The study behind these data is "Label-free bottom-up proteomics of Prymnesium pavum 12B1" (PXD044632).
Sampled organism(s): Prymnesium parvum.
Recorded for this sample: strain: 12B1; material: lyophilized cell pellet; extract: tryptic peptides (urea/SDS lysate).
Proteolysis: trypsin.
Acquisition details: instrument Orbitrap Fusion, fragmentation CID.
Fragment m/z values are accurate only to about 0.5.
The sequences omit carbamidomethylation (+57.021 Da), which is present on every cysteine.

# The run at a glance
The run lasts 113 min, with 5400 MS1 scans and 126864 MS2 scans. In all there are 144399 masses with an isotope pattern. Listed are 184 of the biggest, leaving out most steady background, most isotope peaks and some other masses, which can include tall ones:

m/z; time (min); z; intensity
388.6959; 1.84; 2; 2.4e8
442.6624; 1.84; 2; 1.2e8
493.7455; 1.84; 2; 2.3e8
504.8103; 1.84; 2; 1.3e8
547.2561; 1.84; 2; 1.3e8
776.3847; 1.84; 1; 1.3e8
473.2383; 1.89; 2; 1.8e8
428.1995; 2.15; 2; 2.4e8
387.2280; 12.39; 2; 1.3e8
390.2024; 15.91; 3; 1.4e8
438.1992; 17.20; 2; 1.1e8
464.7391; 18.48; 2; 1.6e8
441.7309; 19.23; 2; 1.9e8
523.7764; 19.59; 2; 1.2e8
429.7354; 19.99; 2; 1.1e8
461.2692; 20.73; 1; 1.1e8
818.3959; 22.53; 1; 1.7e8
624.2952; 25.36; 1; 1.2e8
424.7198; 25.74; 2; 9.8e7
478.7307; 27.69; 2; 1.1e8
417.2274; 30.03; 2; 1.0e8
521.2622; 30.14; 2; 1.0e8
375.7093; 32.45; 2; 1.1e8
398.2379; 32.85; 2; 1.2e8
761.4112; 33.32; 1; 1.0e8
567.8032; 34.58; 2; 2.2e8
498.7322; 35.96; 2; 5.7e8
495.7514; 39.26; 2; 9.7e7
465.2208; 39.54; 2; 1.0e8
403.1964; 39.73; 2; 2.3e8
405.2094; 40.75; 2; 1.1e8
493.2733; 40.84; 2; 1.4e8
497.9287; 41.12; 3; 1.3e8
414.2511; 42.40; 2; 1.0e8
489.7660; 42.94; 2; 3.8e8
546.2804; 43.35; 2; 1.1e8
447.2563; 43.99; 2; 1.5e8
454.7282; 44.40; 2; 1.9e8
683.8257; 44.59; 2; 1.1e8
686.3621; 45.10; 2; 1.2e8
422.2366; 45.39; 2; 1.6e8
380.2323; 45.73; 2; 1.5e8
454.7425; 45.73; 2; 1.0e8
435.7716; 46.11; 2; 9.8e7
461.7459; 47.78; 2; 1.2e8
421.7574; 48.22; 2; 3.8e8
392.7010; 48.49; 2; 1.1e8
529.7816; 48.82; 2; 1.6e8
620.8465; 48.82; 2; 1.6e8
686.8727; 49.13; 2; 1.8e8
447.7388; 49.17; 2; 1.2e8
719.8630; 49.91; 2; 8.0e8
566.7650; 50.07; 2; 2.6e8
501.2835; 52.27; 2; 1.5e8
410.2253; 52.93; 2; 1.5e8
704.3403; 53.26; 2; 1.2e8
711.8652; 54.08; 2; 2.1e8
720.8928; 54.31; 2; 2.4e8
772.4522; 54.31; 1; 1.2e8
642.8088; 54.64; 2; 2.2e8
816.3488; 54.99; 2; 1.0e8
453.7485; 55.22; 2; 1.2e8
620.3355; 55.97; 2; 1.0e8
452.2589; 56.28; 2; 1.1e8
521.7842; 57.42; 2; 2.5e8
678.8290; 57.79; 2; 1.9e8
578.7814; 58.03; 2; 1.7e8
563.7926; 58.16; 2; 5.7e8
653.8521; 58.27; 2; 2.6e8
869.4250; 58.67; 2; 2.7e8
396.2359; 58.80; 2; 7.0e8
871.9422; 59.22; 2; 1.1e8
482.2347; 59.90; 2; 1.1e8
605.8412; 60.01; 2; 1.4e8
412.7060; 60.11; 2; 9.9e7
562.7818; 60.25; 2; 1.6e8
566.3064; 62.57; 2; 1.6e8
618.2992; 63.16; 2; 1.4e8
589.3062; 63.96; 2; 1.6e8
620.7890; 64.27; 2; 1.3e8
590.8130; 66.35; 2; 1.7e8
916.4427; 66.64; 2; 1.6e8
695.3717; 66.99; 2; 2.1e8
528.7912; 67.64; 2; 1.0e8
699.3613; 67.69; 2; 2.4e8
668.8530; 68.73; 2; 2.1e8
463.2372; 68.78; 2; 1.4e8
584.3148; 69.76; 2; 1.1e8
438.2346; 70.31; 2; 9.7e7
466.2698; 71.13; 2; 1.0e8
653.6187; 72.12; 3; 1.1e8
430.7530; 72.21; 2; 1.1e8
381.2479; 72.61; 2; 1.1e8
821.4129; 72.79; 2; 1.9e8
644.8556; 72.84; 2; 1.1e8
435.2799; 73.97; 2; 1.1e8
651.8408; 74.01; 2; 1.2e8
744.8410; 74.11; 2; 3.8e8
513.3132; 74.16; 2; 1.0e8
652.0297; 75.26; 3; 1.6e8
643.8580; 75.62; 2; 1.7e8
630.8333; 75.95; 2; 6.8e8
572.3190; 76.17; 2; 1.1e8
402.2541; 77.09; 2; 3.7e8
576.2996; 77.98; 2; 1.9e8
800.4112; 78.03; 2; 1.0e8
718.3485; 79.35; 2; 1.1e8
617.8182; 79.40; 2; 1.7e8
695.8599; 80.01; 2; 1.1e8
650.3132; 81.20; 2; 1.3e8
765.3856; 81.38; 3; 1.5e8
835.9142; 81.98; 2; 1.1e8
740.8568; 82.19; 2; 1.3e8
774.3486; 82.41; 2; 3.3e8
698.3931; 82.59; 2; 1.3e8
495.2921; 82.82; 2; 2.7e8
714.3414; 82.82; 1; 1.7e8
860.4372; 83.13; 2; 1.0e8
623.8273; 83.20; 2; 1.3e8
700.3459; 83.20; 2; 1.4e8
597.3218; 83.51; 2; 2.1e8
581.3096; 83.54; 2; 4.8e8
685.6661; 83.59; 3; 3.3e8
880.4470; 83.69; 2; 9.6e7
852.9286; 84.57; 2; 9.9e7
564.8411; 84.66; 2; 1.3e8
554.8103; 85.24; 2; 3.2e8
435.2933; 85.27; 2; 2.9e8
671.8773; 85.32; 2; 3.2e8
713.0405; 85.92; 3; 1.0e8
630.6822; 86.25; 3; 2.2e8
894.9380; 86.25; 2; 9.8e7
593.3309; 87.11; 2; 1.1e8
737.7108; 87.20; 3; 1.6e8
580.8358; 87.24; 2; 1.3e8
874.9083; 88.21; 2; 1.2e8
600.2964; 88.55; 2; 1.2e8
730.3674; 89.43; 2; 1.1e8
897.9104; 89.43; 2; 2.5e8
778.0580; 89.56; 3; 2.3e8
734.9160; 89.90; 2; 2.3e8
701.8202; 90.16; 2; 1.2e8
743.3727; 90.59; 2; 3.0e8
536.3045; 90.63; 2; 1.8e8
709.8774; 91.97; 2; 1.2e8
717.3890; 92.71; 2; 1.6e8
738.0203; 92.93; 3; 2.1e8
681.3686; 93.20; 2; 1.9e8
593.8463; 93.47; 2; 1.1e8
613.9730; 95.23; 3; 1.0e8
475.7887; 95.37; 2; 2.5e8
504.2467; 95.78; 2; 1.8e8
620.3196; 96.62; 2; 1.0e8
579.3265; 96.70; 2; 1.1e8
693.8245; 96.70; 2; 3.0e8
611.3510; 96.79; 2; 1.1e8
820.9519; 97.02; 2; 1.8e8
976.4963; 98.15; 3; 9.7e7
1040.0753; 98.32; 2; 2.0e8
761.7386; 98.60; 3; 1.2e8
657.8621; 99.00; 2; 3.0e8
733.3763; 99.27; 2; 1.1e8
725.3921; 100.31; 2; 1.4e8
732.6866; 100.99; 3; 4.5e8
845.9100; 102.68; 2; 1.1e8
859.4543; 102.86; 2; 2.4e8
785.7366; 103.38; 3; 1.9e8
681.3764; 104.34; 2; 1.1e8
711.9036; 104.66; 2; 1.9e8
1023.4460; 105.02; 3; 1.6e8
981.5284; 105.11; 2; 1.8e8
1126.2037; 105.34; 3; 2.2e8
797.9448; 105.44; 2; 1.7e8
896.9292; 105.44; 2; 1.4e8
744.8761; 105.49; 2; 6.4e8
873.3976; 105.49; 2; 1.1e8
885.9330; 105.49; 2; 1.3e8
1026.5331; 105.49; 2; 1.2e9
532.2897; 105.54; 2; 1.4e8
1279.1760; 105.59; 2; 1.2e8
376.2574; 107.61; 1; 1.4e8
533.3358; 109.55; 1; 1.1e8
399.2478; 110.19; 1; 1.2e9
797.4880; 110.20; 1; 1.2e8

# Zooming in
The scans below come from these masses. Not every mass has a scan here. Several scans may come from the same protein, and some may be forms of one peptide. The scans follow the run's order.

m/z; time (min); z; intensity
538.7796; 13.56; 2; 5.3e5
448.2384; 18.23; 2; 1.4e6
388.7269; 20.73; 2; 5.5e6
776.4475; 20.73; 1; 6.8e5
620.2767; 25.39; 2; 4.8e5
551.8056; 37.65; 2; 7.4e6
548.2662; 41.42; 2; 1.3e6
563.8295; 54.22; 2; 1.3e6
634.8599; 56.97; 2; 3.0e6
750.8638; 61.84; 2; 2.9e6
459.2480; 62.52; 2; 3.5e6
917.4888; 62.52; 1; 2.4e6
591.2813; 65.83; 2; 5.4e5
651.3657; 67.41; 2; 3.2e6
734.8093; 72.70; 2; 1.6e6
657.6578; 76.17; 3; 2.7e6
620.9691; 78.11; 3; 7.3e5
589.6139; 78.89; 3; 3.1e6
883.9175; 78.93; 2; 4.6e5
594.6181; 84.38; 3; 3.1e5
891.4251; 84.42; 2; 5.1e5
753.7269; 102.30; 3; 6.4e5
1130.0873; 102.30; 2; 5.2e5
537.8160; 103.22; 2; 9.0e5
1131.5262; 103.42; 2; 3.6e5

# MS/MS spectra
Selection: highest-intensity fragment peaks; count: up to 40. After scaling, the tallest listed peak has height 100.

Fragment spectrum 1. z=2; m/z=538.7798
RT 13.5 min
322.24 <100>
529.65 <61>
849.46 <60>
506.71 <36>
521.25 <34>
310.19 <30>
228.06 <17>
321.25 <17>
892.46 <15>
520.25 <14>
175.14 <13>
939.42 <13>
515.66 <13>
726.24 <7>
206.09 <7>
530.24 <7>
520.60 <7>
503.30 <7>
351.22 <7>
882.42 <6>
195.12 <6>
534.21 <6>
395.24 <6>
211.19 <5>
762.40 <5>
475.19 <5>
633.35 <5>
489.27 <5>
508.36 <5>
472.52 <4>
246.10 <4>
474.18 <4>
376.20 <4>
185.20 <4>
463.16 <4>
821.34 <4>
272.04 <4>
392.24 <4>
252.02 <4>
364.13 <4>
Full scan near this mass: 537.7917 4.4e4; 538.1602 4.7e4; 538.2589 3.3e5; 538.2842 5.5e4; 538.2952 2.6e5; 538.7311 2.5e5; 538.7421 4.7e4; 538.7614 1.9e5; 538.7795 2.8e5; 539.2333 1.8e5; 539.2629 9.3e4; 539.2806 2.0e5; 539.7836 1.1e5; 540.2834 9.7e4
Marked peaks: y4 = 376.20, y5 = 463.16, y6 = 534.21, y7 = 633.35, y8 = 762.40, y9 = 849.46, y10²⁺ = 489.27, b2 = 228.06, y3-NH3 = 272.04, b2-NH3 = 211.19, parent-H2O²⁺ = 529.65
Putative peptide: VQSEVASSAAK
Est. probability: 0.99
Runners-up: -

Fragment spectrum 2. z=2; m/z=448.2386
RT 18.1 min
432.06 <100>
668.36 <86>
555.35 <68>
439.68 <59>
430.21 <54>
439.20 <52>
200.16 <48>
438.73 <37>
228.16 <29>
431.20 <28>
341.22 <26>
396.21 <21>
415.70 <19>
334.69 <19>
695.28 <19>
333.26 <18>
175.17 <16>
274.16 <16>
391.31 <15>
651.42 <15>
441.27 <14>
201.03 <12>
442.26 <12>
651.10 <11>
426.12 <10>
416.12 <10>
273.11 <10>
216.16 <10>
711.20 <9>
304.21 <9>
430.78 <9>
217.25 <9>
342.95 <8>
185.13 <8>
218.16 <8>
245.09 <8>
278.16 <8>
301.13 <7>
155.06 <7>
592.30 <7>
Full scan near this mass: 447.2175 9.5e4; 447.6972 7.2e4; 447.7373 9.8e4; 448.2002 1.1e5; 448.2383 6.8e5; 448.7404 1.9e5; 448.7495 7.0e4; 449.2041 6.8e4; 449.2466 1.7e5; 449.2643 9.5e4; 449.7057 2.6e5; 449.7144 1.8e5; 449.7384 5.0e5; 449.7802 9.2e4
Marked peaks: y1 = 175.17, y2 = 304.21, y3 = 441.27, y4 = 555.35, y4²⁺ = 278.16, y5 = 668.36, y5²⁺ = 334.69, y6²⁺ = 391.31, b2 = 228.16, b3 = 341.22, b5 = 592.30, a2 = 200.16, parent-H2O²⁺ = 439.68
Putative peptide: NLLNHER
Est. probability: 0.99
Runners-up: -

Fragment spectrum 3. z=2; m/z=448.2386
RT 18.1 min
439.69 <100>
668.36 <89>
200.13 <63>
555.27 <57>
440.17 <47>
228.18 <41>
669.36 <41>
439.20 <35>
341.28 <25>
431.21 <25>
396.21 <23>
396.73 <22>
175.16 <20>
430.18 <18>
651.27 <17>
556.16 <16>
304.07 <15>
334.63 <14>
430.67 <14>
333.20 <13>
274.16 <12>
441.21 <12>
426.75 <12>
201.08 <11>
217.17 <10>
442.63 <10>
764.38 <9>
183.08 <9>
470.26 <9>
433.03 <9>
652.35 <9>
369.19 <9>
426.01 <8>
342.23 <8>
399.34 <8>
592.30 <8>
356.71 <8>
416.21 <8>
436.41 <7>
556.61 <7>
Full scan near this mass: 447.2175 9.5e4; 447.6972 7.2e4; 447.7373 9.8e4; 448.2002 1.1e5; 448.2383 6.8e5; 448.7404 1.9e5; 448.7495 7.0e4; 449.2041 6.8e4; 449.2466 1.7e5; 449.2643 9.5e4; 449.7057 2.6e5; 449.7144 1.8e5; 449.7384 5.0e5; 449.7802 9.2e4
Same precursor as scan 2 and at about the same time. The peaks in common include that scan's b2, b3, b5, y1, y2, y3, y4 and y5.
Marked peaks: y1 = 175.16, y2 = 304.07, y3 = 441.21, y4 = 555.27, y5 = 668.36, b2 = 228.18, b3 = 341.28, b5 = 592.30, y6-NH3 = 764.38, a2 = 200.13, parent-H2O²⁺ = 439.69, parent-NH3²⁺ = 440.17, y4 iso1 = 556.16, y5 iso1 = 669.36
Putative peptide: NLLNHER
Est. probability: 0.98
Runners-up: -

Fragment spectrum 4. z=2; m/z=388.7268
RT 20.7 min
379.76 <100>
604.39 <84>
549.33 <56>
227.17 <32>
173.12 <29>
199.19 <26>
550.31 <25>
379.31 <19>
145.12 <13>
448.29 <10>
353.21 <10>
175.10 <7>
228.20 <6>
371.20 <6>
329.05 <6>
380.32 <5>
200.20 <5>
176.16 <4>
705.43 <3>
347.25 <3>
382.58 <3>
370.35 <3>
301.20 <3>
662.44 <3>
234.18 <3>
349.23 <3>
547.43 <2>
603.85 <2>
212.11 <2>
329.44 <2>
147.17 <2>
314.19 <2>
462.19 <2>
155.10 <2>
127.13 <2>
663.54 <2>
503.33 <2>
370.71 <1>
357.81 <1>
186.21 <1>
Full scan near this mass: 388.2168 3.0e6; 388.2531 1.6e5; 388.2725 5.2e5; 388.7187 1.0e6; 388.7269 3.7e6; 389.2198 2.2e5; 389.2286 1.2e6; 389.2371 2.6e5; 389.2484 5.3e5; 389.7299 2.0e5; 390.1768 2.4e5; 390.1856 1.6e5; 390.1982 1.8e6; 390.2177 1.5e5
Marked peaks: y1 = 147.17, y2 = 234.18, y3 = 347.25, y4 = 448.29, y5 = 547.43, y6 = 604.39, y7 = 705.43, y7²⁺ = 353.21, b2 = 173.12, b2-H2O = 155.10, b3-H2O = 212.11, a2 = 145.12, a4 = 301.20, parent-H2O²⁺ = 379.76
Putative peptide: ATGVTLSK
Est. probability: 0.99
Runners-up: -

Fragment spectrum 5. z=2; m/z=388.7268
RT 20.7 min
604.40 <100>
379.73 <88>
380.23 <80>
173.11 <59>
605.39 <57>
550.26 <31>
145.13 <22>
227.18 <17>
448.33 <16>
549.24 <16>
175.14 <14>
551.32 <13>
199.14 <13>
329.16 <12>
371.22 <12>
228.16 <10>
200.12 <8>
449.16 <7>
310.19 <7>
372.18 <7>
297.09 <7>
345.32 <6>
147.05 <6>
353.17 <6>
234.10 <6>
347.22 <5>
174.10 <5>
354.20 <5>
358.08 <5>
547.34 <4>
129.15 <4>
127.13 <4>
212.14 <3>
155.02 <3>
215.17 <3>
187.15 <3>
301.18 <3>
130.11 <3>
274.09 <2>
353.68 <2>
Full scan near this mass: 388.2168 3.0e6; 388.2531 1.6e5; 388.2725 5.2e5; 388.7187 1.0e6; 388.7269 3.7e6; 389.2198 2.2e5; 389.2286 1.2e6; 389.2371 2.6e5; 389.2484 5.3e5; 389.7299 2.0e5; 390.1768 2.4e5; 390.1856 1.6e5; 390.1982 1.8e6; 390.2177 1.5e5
The same precursor as scan 4 and at about the same time. Shared peaks include scan 4's b2, y1, y2, y3, y4, y5, y6 and y7²⁺.
Marked peaks: y1 = 147.05, y2 = 234.10, y3 = 347.22, y4 = 448.33, y5 = 547.34, y6 = 604.40, y7²⁺ = 353.17, b2 = 173.11, b4 = 329.16, y1-H2O = 129.15, b2-H2O = 155.02, b3-H2O = 212.14, a2 = 145.13, a4 = 301.18, parent-H2O²⁺ = 379.73
Putative peptide: ATGVTLSK
Est. probability: 0.99
Runners-up: -

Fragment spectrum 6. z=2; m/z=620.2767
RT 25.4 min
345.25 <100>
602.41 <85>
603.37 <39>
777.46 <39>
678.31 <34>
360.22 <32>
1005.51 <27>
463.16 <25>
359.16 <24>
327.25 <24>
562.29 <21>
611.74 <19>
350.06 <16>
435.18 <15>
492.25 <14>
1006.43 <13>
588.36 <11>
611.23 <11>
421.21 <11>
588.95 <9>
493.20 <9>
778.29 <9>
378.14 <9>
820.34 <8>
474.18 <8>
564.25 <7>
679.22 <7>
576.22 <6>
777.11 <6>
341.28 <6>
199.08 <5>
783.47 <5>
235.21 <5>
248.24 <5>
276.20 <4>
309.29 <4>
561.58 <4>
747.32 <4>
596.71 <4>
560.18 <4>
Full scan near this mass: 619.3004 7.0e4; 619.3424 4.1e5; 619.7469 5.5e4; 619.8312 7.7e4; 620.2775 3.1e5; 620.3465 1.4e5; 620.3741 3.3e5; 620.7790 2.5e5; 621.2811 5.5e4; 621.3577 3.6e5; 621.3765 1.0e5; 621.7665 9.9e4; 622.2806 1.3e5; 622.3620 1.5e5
Marked peaks: y4 = 378.14, y5 = 493.20, y6 = 564.25, y7 = 678.31, y8 = 777.46, y10 = 1005.51, b2 = 235.21, b3 = 350.06, b4 = 463.16, b5 = 562.29, b7 = 747.32, b10 = 1006.43, y4-H2O = 360.22, a4 = 435.18, parent-H2O²⁺ = 611.23, y7 iso1 = 679.22, y8 iso1 = 778.29
Putative peptide: SM[Oxidation]DIVNADGSSK
Est. probability: 0.99
Runners-up: -

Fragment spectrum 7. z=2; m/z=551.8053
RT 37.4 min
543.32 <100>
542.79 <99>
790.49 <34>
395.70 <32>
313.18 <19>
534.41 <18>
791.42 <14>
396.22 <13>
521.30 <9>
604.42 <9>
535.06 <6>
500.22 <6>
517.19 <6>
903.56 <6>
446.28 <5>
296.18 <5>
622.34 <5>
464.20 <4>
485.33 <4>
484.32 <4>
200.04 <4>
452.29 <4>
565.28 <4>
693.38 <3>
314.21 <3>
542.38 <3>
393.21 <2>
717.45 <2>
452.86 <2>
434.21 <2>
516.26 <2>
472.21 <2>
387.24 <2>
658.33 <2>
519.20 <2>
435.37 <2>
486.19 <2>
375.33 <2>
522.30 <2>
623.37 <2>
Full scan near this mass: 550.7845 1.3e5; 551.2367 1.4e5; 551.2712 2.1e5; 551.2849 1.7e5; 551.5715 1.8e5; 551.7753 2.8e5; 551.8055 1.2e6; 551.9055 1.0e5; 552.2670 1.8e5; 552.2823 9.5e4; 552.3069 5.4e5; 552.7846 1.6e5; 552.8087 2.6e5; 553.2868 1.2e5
Marked peaks: y4 = 434.21, y5 = 521.30, y6 = 622.34, y7 = 693.38, y8 = 790.49, y8²⁺ = 395.70, y9 = 903.56, y9²⁺ = 452.29, b2 = 200.04, b3 = 313.18, y6-H2O = 604.42, b3-NH3 = 296.18, b4-NH3 = 393.21, b5-NH3 = 464.20, b6-NH3 = 565.28, parent-H2O²⁺ = 542.79, y5 iso1 = 522.30, y6 iso1 = 623.37, y8 iso1 = 791.42
Putative peptide: QALPATSSSIK
Est. probability: 0.99
Runners-up: -

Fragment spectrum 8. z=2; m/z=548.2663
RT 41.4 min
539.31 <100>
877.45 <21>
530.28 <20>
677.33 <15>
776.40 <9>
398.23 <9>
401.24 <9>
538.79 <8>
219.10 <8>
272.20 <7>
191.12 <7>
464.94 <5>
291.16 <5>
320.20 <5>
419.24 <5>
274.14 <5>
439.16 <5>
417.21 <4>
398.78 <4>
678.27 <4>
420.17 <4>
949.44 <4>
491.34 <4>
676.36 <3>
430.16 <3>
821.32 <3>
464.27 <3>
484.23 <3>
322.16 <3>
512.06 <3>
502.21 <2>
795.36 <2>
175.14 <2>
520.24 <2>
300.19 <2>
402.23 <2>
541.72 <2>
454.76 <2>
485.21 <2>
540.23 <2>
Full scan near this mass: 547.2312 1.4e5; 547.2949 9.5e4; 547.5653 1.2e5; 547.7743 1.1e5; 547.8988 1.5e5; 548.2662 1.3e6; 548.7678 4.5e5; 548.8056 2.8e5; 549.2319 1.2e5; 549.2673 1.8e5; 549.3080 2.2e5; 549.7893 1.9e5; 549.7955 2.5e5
Marked peaks: y3 = 291.16, y5 = 491.34, y7 = 677.33, y8 = 776.40, y9 = 877.45, b2 = 219.10, b3 = 320.20, b4 = 419.24, b7 = 676.36, b10 = 949.44, y3-NH3 = 274.14, b4-H2O = 401.24, a2 = 191.12, b5-H2O or y6-H2O = 530.28, parent-H2O²⁺ = 539.31, y7 iso1 = 678.27
Putative peptide: AFTVEGAEGSK
Est. probability: 0.99
Runners-up: -

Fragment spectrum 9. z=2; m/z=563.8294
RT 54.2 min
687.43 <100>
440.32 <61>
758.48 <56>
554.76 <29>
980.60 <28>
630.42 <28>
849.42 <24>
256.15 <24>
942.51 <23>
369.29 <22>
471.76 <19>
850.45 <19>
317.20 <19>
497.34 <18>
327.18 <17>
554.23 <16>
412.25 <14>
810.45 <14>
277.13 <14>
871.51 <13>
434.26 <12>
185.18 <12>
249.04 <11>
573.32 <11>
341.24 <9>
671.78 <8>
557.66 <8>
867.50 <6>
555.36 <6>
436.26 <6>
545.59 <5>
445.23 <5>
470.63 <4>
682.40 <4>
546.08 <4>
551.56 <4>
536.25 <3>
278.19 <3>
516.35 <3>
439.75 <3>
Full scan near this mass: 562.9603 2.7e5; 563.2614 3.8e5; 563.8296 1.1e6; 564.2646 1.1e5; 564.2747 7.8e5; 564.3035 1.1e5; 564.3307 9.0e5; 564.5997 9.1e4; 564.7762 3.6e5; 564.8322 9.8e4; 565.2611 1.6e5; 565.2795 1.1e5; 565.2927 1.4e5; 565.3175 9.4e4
Marked peaks: y3 = 317.20, y4 = 445.23, y5 = 516.35, y6 = 573.32, y7 = 630.42, y8 = 687.43, y9 = 758.48, y10 = 871.51, y10²⁺ = 436.26, y11 = 942.51, y11²⁺ = 471.76, b2 = 185.18, b3 = 256.15, b4 = 369.29, b5 = 440.32, b6 = 497.34, b7 = 554.23, b9 = 682.40, b10 = 810.45, b11 = 867.50, b12 = 980.60, b7-H2O = 536.25, b11-H2O = 849.42, a4 = 341.24, a5 = 412.25, parent-H2O²⁺ = 554.76
Putative peptide: AIALAGGGAQGLK
Est. probability: 0.99
Runners-up: -

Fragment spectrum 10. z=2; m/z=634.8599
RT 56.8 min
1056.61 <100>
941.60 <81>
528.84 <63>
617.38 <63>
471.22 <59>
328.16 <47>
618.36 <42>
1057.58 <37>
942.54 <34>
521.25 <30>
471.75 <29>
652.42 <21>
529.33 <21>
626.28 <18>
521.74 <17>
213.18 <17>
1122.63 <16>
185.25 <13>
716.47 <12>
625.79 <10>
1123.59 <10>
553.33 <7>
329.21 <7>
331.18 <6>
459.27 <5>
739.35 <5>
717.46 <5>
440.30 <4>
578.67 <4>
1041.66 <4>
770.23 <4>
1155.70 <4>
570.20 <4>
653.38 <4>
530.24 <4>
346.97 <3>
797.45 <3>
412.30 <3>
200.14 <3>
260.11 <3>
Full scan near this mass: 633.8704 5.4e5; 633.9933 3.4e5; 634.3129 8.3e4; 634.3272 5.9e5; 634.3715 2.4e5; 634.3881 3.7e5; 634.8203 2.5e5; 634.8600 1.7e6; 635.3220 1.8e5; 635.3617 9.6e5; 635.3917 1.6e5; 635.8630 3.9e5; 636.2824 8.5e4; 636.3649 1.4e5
Marked peaks: y2 = 260.11, y3 = 331.18, y4 = 459.27, y6 = 617.38, y7 = 716.47, y9 = 941.60, y9²⁺ = 471.22, y10 = 1056.61, y10²⁺ = 528.84, y11 = 1155.70, b2 = 213.18, b3 = 328.16, b5 = 553.33, b6 = 652.42, b7 = 739.35, b11 = 1122.63, a2 = 185.25, parent-H2O²⁺ = 625.79, b6 iso1 = 653.38, y7 iso1 = 717.46, y9 iso1 = 942.54, y10 iso1 = 1057.58, b11 iso1 = 1123.59
Putative peptide: IVDPQVSAQAIK
Est. probability: 0.99
Runners-up: -

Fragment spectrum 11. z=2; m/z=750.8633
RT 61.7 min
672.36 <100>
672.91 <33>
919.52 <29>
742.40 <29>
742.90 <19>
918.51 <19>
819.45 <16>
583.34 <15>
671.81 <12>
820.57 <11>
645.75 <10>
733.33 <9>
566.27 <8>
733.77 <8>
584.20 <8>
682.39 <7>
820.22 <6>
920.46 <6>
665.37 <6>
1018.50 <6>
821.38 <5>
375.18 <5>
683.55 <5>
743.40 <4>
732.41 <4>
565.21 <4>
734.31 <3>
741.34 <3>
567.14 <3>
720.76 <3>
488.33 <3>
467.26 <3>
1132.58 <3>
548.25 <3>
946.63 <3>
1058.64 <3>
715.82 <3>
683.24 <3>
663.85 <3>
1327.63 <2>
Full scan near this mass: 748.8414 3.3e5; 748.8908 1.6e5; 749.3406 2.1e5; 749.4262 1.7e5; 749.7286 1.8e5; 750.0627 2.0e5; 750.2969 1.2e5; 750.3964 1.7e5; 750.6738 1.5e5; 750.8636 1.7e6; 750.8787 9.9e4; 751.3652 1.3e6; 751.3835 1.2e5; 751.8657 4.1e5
Marked peaks: y3 = 375.18, y4 = 488.33, y6 = 732.41, y7 = 819.45, y8 = 918.51, y12²⁺ = 671.81, b6 = 583.34, b7 = 682.39, b5-NH3 = 467.26, b6-H2O = 565.21, b6-NH3 = 566.27, b7-NH3 = 665.37, b6-NH3 iso1 = 567.14, b6 iso1 = 584.20, b7 iso1 = 683.24
Putative peptide: ASPNNVVSDEIAER
Est. probability: 0.99
Runners-up: -

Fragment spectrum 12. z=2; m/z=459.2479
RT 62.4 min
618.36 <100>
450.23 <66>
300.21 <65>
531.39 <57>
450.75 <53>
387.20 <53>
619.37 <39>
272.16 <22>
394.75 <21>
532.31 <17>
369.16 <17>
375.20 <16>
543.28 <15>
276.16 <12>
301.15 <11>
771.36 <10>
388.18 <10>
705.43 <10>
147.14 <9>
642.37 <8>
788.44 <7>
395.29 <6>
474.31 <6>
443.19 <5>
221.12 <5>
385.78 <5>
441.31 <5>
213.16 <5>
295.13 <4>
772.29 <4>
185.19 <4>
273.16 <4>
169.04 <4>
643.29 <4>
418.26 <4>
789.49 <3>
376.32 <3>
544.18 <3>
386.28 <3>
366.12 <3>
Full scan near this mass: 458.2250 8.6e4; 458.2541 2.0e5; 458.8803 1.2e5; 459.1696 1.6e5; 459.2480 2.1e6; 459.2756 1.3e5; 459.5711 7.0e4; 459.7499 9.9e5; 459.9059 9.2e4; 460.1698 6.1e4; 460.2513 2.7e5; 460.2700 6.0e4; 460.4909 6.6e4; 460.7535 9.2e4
Marked peaks: y1 = 147.14, y2 = 276.16, y3 = 375.20, y4 = 474.31, y5 = 531.39, y6 = 618.36, y8 = 788.44, y8²⁺ = 394.75, b3 = 300.21, b4 = 387.20, b6 = 543.28, b7 = 642.37, b8 = 771.36, y8-H2O²⁺ = 385.78, b2-H2O = 169.04, b4-H2O = 369.16, a3 = 272.16, parent-H2O²⁺ = 450.23, y3 iso1 = 376.32, b4 iso1 = 388.18, y5 iso1 = 532.31, b6 iso1 = 544.18, y6 iso1 = 619.37, b7 iso1 = 643.29, b8 iso1 = 772.29, y8 iso1 = 789.49
Putative peptide: [Acetyl]-SGLSGVVEK
Est. probability: 0.99
Runners-up: -

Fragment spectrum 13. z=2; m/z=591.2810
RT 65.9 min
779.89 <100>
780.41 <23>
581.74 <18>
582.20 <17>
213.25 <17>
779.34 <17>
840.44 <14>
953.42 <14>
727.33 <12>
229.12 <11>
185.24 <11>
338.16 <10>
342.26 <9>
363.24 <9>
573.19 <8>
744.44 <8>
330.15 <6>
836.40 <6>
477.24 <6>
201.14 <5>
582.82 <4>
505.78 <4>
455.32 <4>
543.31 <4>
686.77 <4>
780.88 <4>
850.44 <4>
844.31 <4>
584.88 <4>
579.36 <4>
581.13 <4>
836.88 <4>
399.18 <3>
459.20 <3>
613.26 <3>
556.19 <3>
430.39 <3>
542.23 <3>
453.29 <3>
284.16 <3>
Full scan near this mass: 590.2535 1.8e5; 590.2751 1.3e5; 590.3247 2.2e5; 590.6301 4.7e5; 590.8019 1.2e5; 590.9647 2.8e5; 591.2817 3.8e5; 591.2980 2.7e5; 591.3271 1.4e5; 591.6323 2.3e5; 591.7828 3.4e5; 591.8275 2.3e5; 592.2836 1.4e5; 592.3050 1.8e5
Marked peaks: y2 = 338.16, y3 = 453.29, y4 = 613.26, y5 = 727.33, y6 = 840.44, y7 = 953.42, y7²⁺ = 477.24, b2 = 229.12, b3 = 342.26, b4 = 455.32, b7 = 844.31, a2 = 201.14, parent-H2O²⁺ = 582.20
Putative peptide: VEILNCDYR
Est. probability: 0.99
Runners-up: -

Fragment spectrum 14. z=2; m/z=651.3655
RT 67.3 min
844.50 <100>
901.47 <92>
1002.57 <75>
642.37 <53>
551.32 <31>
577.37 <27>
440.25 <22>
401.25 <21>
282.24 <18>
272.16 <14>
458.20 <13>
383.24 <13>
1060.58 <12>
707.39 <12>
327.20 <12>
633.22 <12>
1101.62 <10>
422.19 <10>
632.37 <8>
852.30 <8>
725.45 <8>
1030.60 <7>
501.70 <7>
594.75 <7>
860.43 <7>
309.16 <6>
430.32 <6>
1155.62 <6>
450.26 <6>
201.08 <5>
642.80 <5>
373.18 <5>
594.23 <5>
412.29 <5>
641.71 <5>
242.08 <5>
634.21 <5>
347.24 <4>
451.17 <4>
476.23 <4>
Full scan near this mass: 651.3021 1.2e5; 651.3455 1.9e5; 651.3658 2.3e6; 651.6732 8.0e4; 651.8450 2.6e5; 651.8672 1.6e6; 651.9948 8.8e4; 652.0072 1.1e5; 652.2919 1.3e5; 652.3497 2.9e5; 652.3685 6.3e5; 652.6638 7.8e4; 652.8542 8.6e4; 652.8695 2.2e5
Marked peaks: y3 = 347.24, y4 = 476.23, y5 = 577.37, y8 = 844.50, y9 = 901.47, y10 = 1002.57, y10²⁺ = 501.70, y11 = 1101.62, y11²⁺ = 551.32, y12²⁺ = 594.75, b2 = 201.08, b4 = 401.25, b5 = 458.20, b8 = 725.45, b12 = 1155.62, b3-H2O = 282.24, b4-H2O = 383.24, b5-H2O = 440.25, b7-H2O = 594.23, b8-H2O = 707.39, a3 = 272.16, a4 = 373.18, a5 = 430.32, parent-H2O²⁺ = 642.37
Putative peptide: LSVTGPGITETVK
Est. probability: 0.99
Runners-up: -

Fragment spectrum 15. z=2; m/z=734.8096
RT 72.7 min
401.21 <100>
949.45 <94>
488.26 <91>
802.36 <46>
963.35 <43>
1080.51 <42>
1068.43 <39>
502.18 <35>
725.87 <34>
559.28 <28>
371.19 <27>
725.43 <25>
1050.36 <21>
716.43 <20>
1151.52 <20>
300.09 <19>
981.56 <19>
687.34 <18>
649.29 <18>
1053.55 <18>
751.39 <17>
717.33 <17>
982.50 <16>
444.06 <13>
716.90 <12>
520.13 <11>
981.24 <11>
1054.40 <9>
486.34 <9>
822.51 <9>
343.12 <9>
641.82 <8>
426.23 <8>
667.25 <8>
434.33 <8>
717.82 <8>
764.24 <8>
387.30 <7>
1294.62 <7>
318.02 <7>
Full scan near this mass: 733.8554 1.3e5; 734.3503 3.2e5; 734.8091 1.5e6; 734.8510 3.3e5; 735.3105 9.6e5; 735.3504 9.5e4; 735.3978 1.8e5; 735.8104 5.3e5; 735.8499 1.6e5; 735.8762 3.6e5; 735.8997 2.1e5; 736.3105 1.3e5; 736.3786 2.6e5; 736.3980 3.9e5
Marked peaks: y3 = 401.21, y4 = 488.26, y5 = 559.28, y6 = 687.34, y7 = 802.36, y8 = 949.45, y9 = 1080.51, y10 = 1151.52, y11²⁺ = 641.82, b3 = 318.02, b5 = 520.13, b6 = 667.25, b9 = 981.24, b10 = 1068.43, b12 = 1294.62, b3-H2O = 300.09, b4-H2O = 371.19, b5-H2O = 502.18, b6-H2O = 649.29, b7-H2O = 764.24, b9-H2O = 963.35, b10-H2O = 1050.36, parent-H2O²⁺ = 725.87
Putative peptide: EGMAMFDQASPER
Est. probability: 0.99
Runners-up: -

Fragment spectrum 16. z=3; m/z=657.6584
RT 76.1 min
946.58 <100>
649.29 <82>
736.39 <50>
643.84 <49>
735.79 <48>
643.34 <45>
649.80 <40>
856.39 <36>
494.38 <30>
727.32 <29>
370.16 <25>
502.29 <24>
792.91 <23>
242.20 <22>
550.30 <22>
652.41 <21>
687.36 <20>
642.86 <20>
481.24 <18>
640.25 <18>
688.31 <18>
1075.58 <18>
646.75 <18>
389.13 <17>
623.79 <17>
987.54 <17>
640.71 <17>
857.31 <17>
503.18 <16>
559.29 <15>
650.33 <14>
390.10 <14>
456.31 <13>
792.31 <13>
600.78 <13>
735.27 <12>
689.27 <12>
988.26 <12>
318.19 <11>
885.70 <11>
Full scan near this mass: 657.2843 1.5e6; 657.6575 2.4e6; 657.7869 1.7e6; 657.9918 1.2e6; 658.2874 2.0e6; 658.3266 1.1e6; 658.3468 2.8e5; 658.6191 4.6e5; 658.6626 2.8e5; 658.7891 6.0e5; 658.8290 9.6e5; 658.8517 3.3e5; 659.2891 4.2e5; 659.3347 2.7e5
Marked peaks: y9 = 987.54, y9²⁺ = 494.38, y12²⁺ = 643.34, y14²⁺ = 735.79, y15²⁺ = 792.31, b3 = 389.13, b4 = 502.29, b5 = 559.29, b6 = 687.36
Putative peptide: DSWLGQPEAPSPVPHPTR
Est. probability: 0.90
Runners-up: -

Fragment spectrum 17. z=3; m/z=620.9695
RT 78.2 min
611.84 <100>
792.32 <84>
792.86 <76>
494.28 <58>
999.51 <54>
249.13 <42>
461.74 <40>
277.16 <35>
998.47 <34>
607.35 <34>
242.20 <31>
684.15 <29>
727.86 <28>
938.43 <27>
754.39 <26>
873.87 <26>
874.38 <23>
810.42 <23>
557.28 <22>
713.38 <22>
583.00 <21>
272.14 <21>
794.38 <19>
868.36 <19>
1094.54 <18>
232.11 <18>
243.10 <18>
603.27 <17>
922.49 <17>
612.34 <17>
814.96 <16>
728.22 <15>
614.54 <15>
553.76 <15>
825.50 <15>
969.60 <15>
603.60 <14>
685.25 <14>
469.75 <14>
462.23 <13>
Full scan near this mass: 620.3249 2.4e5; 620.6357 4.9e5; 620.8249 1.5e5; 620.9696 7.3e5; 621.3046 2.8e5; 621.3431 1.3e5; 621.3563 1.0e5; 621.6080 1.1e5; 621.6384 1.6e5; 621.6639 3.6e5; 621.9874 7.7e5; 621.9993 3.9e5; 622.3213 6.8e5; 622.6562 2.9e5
Marked peaks: y2 = 232.11, y4 = 494.28, y5 = 607.35, y6 = 754.39, y7 = 825.50, y8 = 922.49, y8²⁺ = 461.74, y12²⁺ = 727.86, y13²⁺ = 792.86, y14²⁺ = 873.87, y14³⁺ = 583.00, b2 = 277.16, b6 = 810.42, b7 = 938.43, b7²⁺ = 469.75, b9²⁺ = 553.76, b11²⁺ = 684.15, b13²⁺ = 814.96, a2 = 249.13
Putative peptide: IYEEM[Oxidation]QKPAFIFDGR isolated at M+1
Est. probability: 0.90
Runners-up: IYEEMQKP[Oxidation]AFIFDGR isolated at M+1 (prob. 0.05)
The fragments leave the site open.

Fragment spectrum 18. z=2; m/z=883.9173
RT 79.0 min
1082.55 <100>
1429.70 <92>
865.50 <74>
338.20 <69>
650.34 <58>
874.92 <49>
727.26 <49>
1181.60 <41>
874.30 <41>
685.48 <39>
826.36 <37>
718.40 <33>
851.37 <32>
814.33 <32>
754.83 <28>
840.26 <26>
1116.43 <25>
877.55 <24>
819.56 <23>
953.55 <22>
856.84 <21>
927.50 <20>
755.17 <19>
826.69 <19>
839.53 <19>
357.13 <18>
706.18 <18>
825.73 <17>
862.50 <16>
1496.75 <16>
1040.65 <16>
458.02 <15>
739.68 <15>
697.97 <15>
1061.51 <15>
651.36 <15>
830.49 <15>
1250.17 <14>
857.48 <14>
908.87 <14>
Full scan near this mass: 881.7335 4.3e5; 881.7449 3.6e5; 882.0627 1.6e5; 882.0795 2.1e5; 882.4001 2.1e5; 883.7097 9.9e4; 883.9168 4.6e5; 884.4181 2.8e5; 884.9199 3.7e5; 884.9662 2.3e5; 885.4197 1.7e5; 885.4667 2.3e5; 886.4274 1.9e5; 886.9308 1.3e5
Against scan 13, this peptide measures about 585.27 Da heavier. Shared peaks include scan 13's y2, y5, y6 and y7. Shifted by that mass: that scan's b2 to 814.33 (b8 here), b3 to 927.50 (b9 here), b4 to 1040.65 (b10 here), b7 to 1429.70 (b13 here).
Marked peaks: y2 = 338.20, y5 = 727.26, y6 = 840.26, y7 = 953.55, y8 = 1082.55, y9 = 1181.60, y14²⁺ = 826.36, b7 = 685.48, b8 = 814.33, b9 = 927.50, b10 = 1040.65, b13 = 1429.70, parent-H2O²⁺ = 874.92
Putative peptide: DGVADKVEILNCDYR
Est. probability: 0.99
Runners-up: -

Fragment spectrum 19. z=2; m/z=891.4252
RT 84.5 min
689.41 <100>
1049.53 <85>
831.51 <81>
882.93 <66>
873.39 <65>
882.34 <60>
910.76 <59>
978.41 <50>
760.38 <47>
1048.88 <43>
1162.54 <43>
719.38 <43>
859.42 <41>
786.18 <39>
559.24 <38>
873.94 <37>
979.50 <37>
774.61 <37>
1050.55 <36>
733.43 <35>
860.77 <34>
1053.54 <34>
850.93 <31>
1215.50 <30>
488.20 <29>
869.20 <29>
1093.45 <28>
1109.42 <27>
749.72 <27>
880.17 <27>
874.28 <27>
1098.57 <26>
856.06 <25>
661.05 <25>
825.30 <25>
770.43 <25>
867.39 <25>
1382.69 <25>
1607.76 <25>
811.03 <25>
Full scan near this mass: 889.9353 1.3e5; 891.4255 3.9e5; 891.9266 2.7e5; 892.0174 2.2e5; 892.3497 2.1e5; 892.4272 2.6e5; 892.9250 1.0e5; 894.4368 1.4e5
Marked peaks: y4 = 488.20, y6 = 689.41, y7 = 760.38, y8 = 831.51, y9 = 978.41, y10 = 1049.53, y11 = 1162.54, y13²⁺ = 719.38, b7 = 733.43, b11 = 1093.45, b16 = 1607.76, parent-H2O²⁺ = 882.34, y9 iso1 = 979.50, y10 iso1 = 1050.55
Putative peptide: SGISQM[Oxidation]LAM[Oxidation]AASNEALR
Est. probability: 0.99
Runners-up: -

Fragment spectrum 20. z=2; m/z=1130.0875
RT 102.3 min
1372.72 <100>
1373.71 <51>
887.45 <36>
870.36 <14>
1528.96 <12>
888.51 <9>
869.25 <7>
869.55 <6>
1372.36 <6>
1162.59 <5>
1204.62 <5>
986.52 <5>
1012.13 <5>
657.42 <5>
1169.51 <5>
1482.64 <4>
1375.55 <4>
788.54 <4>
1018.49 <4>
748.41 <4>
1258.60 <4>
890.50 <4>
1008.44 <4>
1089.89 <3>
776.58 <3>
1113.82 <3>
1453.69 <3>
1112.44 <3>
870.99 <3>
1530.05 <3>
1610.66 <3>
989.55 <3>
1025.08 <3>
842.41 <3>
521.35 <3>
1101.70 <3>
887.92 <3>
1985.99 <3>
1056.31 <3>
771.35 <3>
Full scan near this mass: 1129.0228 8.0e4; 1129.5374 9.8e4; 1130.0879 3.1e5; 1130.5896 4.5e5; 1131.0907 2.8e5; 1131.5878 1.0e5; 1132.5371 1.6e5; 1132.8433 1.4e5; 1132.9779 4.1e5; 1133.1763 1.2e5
Marked peaks: y4 = 521.35, y7 = 890.50, y8 = 1018.49, y10 = 1204.62, y12 = 1372.72, y14 = 1528.96, b7 = 788.54, b8 = 887.45, b14 = 1482.64, b15 = 1610.66, y11-NH3 = 1258.60, y13-H2O = 1453.69, b7-NH3 = 771.35, b8-H2O = 869.25, b8-NH3 = 870.36, y12 iso1 = 1373.71, y14 iso1 = 1530.05
Putative peptide: LVDQFQGVPADAQLQQFVQK
Est. probability: 0.99
Runners-up: -

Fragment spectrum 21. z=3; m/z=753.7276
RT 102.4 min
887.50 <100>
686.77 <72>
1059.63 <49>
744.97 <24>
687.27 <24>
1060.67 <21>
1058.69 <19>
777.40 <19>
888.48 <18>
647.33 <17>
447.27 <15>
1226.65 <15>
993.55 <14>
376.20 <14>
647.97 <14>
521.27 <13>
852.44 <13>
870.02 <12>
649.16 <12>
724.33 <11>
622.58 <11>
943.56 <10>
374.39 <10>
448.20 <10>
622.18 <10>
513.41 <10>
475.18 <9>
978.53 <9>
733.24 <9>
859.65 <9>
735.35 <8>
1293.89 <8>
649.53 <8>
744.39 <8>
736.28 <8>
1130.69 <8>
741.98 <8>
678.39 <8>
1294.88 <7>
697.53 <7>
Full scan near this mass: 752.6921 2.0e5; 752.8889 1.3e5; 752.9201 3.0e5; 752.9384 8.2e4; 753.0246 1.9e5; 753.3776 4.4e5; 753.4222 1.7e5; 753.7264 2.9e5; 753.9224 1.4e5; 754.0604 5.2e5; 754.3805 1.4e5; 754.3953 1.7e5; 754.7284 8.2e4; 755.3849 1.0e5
Marked peaks: y3 = 374.39, y4 = 521.27, y5 = 649.53, y6 = 777.40, y12²⁺ = 686.77, b8 = 887.50, b14²⁺ = 741.98, b16²⁺ = 870.02, b17²⁺ = 943.56, b8 iso1 = 888.48
Putative peptide: LVDQFQGVPADAQLQQFVQK
Est. probability: 0.90
Runners-up: -

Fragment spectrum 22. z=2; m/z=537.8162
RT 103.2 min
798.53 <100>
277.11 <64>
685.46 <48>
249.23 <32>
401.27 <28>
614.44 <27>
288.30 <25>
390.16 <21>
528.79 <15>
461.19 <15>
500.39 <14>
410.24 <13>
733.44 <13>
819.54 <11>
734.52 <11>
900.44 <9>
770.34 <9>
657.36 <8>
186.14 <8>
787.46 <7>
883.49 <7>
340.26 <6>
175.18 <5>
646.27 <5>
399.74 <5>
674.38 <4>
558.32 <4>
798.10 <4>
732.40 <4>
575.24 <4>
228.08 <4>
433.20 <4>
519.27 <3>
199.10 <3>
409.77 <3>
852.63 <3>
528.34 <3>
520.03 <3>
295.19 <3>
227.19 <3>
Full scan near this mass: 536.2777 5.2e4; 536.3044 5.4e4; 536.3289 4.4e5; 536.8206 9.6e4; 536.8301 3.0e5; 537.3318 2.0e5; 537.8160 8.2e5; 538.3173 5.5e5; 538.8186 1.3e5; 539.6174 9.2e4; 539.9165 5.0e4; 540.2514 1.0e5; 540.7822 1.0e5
Marked peaks: y1 = 175.18, y2 = 288.30, y3 = 401.27, y4 = 500.39, y5 = 614.44, y6 = 685.46, y7 = 798.53, y7²⁺ = 399.74, b2 = 277.11, b3 = 390.16, b4 = 461.19, b5 = 575.24, b6 = 674.38, b7 = 787.46, b8 = 900.44, b5-NH3 = 558.32, b6-NH3 = 657.36, b7-NH3 = 770.34, b8-NH3 = 883.49, a2 = 249.23, a4 = 433.20, a6 = 646.27, parent-H2O²⁺ = 528.79
Putative peptide: FELANVLLR
Est. probability: 0.99
Runners-up: -

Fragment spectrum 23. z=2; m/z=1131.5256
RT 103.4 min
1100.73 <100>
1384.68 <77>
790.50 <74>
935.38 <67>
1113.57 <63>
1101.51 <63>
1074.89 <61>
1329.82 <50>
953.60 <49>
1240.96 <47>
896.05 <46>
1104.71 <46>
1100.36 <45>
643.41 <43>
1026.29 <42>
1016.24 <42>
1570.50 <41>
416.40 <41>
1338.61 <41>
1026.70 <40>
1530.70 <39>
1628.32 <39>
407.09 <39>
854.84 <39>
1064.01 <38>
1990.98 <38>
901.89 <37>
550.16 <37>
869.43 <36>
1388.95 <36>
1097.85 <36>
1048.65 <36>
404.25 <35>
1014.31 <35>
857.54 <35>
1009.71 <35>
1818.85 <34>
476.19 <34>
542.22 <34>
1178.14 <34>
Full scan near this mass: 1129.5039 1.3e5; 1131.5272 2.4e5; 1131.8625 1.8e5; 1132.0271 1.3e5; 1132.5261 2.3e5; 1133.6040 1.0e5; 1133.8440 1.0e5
Marked peaks: y4 = 416.40, y6 = 643.41, y7 = 790.50, y8 = 953.60, y9 = 1100.73, y12 = 1384.68, y19²⁺ = 1074.89
Putative peptide: NVSSM[Oxidation]LDDNGLFYM[Oxidation]QVAGLR
Est. probability: 0.90
Runners-up: -

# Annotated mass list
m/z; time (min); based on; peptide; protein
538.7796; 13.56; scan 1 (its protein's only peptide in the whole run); VQSEVASSAAK; Vesicle transport protein (A0AB34JNL4) (rests on one peptide)
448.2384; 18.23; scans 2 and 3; NLLNHER; UDP-glucose 6-dehydrogenase (A0AB34IPW3)
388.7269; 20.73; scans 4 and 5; ATGVTLSK; sphingolipid C(9)-methyltransferase (A0AB34IQ06)
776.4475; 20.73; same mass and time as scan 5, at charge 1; ATGVTLSK; sphingolipid C(9)-methyltransferase (A0AB34IQ06)
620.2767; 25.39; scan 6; SM[Oxidation]DIVNADGSSK; Succinate dehydrogenase [ubiquinone] cytochrome b small subunit (A0AB34K567)
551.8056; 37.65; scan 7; QALPATSSSIK; sphingolipid C(9)-methyltransferase (A0AB34IQ06)
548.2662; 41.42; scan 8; AFTVEGAEGSK; Thioredoxin domain-containing protein (A0AB34J036)
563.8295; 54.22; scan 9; AIALAGGGAQGLK; Thioredoxin domain-containing protein (A0AB34J036)
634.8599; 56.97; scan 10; IVDPQVSAQAIK; UDP-glucose 6-dehydrogenase (A0AB34IPW3)
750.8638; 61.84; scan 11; ASPNNVVSDEIAER; UDP-glucose 6-dehydrogenase (A0AB34IPW3)
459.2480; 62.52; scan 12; [Acetyl]-SGLSGVVEK; sphingolipid C(9)-methyltransferase (A0AB34IQ06)
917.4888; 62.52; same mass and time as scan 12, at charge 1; [Acetyl]-SGLSGVVEK; sphingolipid C(9)-methyltransferase (A0AB34IQ06)
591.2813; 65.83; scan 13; VEILNCDYR; sphingolipid C(9)-methyltransferase (A0AB34IQ06)
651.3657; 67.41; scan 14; LSVTGPGITETVK; Succinate dehydrogenase [ubiquinone] cytochrome b small subunit (A0AB34K567)
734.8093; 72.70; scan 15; EGMAMFDQASPER; UDP-glucose 6-dehydrogenase (A0AB34IPW3)
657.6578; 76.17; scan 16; DSWLGQPEAPSPVPHPTR; UDP-glucose 6-dehydrogenase (A0AB34IPW3)
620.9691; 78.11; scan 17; IYEEM[Oxidation]QKPAFIFDGR isolated at M+1 (site uncertain); UDP-glucose 6-dehydrogenase (A0AB34IPW3)
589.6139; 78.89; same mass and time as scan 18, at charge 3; DGVADKVEILNCDYR; sphingolipid C(9)-methyltransferase (A0AB34IQ06)
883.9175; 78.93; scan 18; DGVADKVEILNCDYR; sphingolipid C(9)-methyltransferase (A0AB34IQ06)
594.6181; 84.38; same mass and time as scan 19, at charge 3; SGISQM[Oxidation]LAM[Oxidation]AASNEALR; Uncharacterized protein (A0AB34K6U8)
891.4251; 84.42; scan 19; SGISQM[Oxidation]LAM[Oxidation]AASNEALR; Uncharacterized protein (A0AB34K6U8)
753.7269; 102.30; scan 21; LVDQFQGVPADAQLQQFVQK; Thioredoxin domain-containing protein (A0AB34J036)
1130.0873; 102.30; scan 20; LVDQFQGVPADAQLQQFVQK; Thioredoxin domain-containing protein (A0AB34J036)
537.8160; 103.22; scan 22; FELANVLLR; Thioredoxin domain-containing protein (A0AB34J036)
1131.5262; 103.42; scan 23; NVSSM[Oxidation]LDDNGLFYM[Oxidation]QVAGLR; sphingolipid C(9)-methyltransferase (A0AB34IQ06)

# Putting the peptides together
- Scans 2, 3, 10, 11, 15, 16 and 17: 6 peptides of UDP-glucose 6-dehydrogenase (AB1Y20_010928, A0AB34IPW3). These scans cover residues 8-25, 184-196, 385-396, 442-463 and 477-490 of its 530 residues.
- Scans 4, 5, 7, 12, 13, 18 and 23: 6 peptides of sphingolipid C(9)-methyltransferase (AB1Y20_010537, A0AB34IQ06). These scans cover residues 2-10, 145-155, 242-249, 262-276 and 307-326 of its 472 residues.
- Scans 6 and 14: 2 peptides of Succinate dehydrogenase [ubiquinone] cytochrome b small subunit (AB1Y20_009738, A0AB34K567). These scans cover residues 24-35 and 120-132 of its 139 residues.
- Scans 8, 9, 20, 21 and 22: 4 peptides of Thioredoxin domain-containing protein (AB1Y20_004768, A0AB34J036). These scans cover residues 135-167, 278-286 and 306-316 of its 349 residues.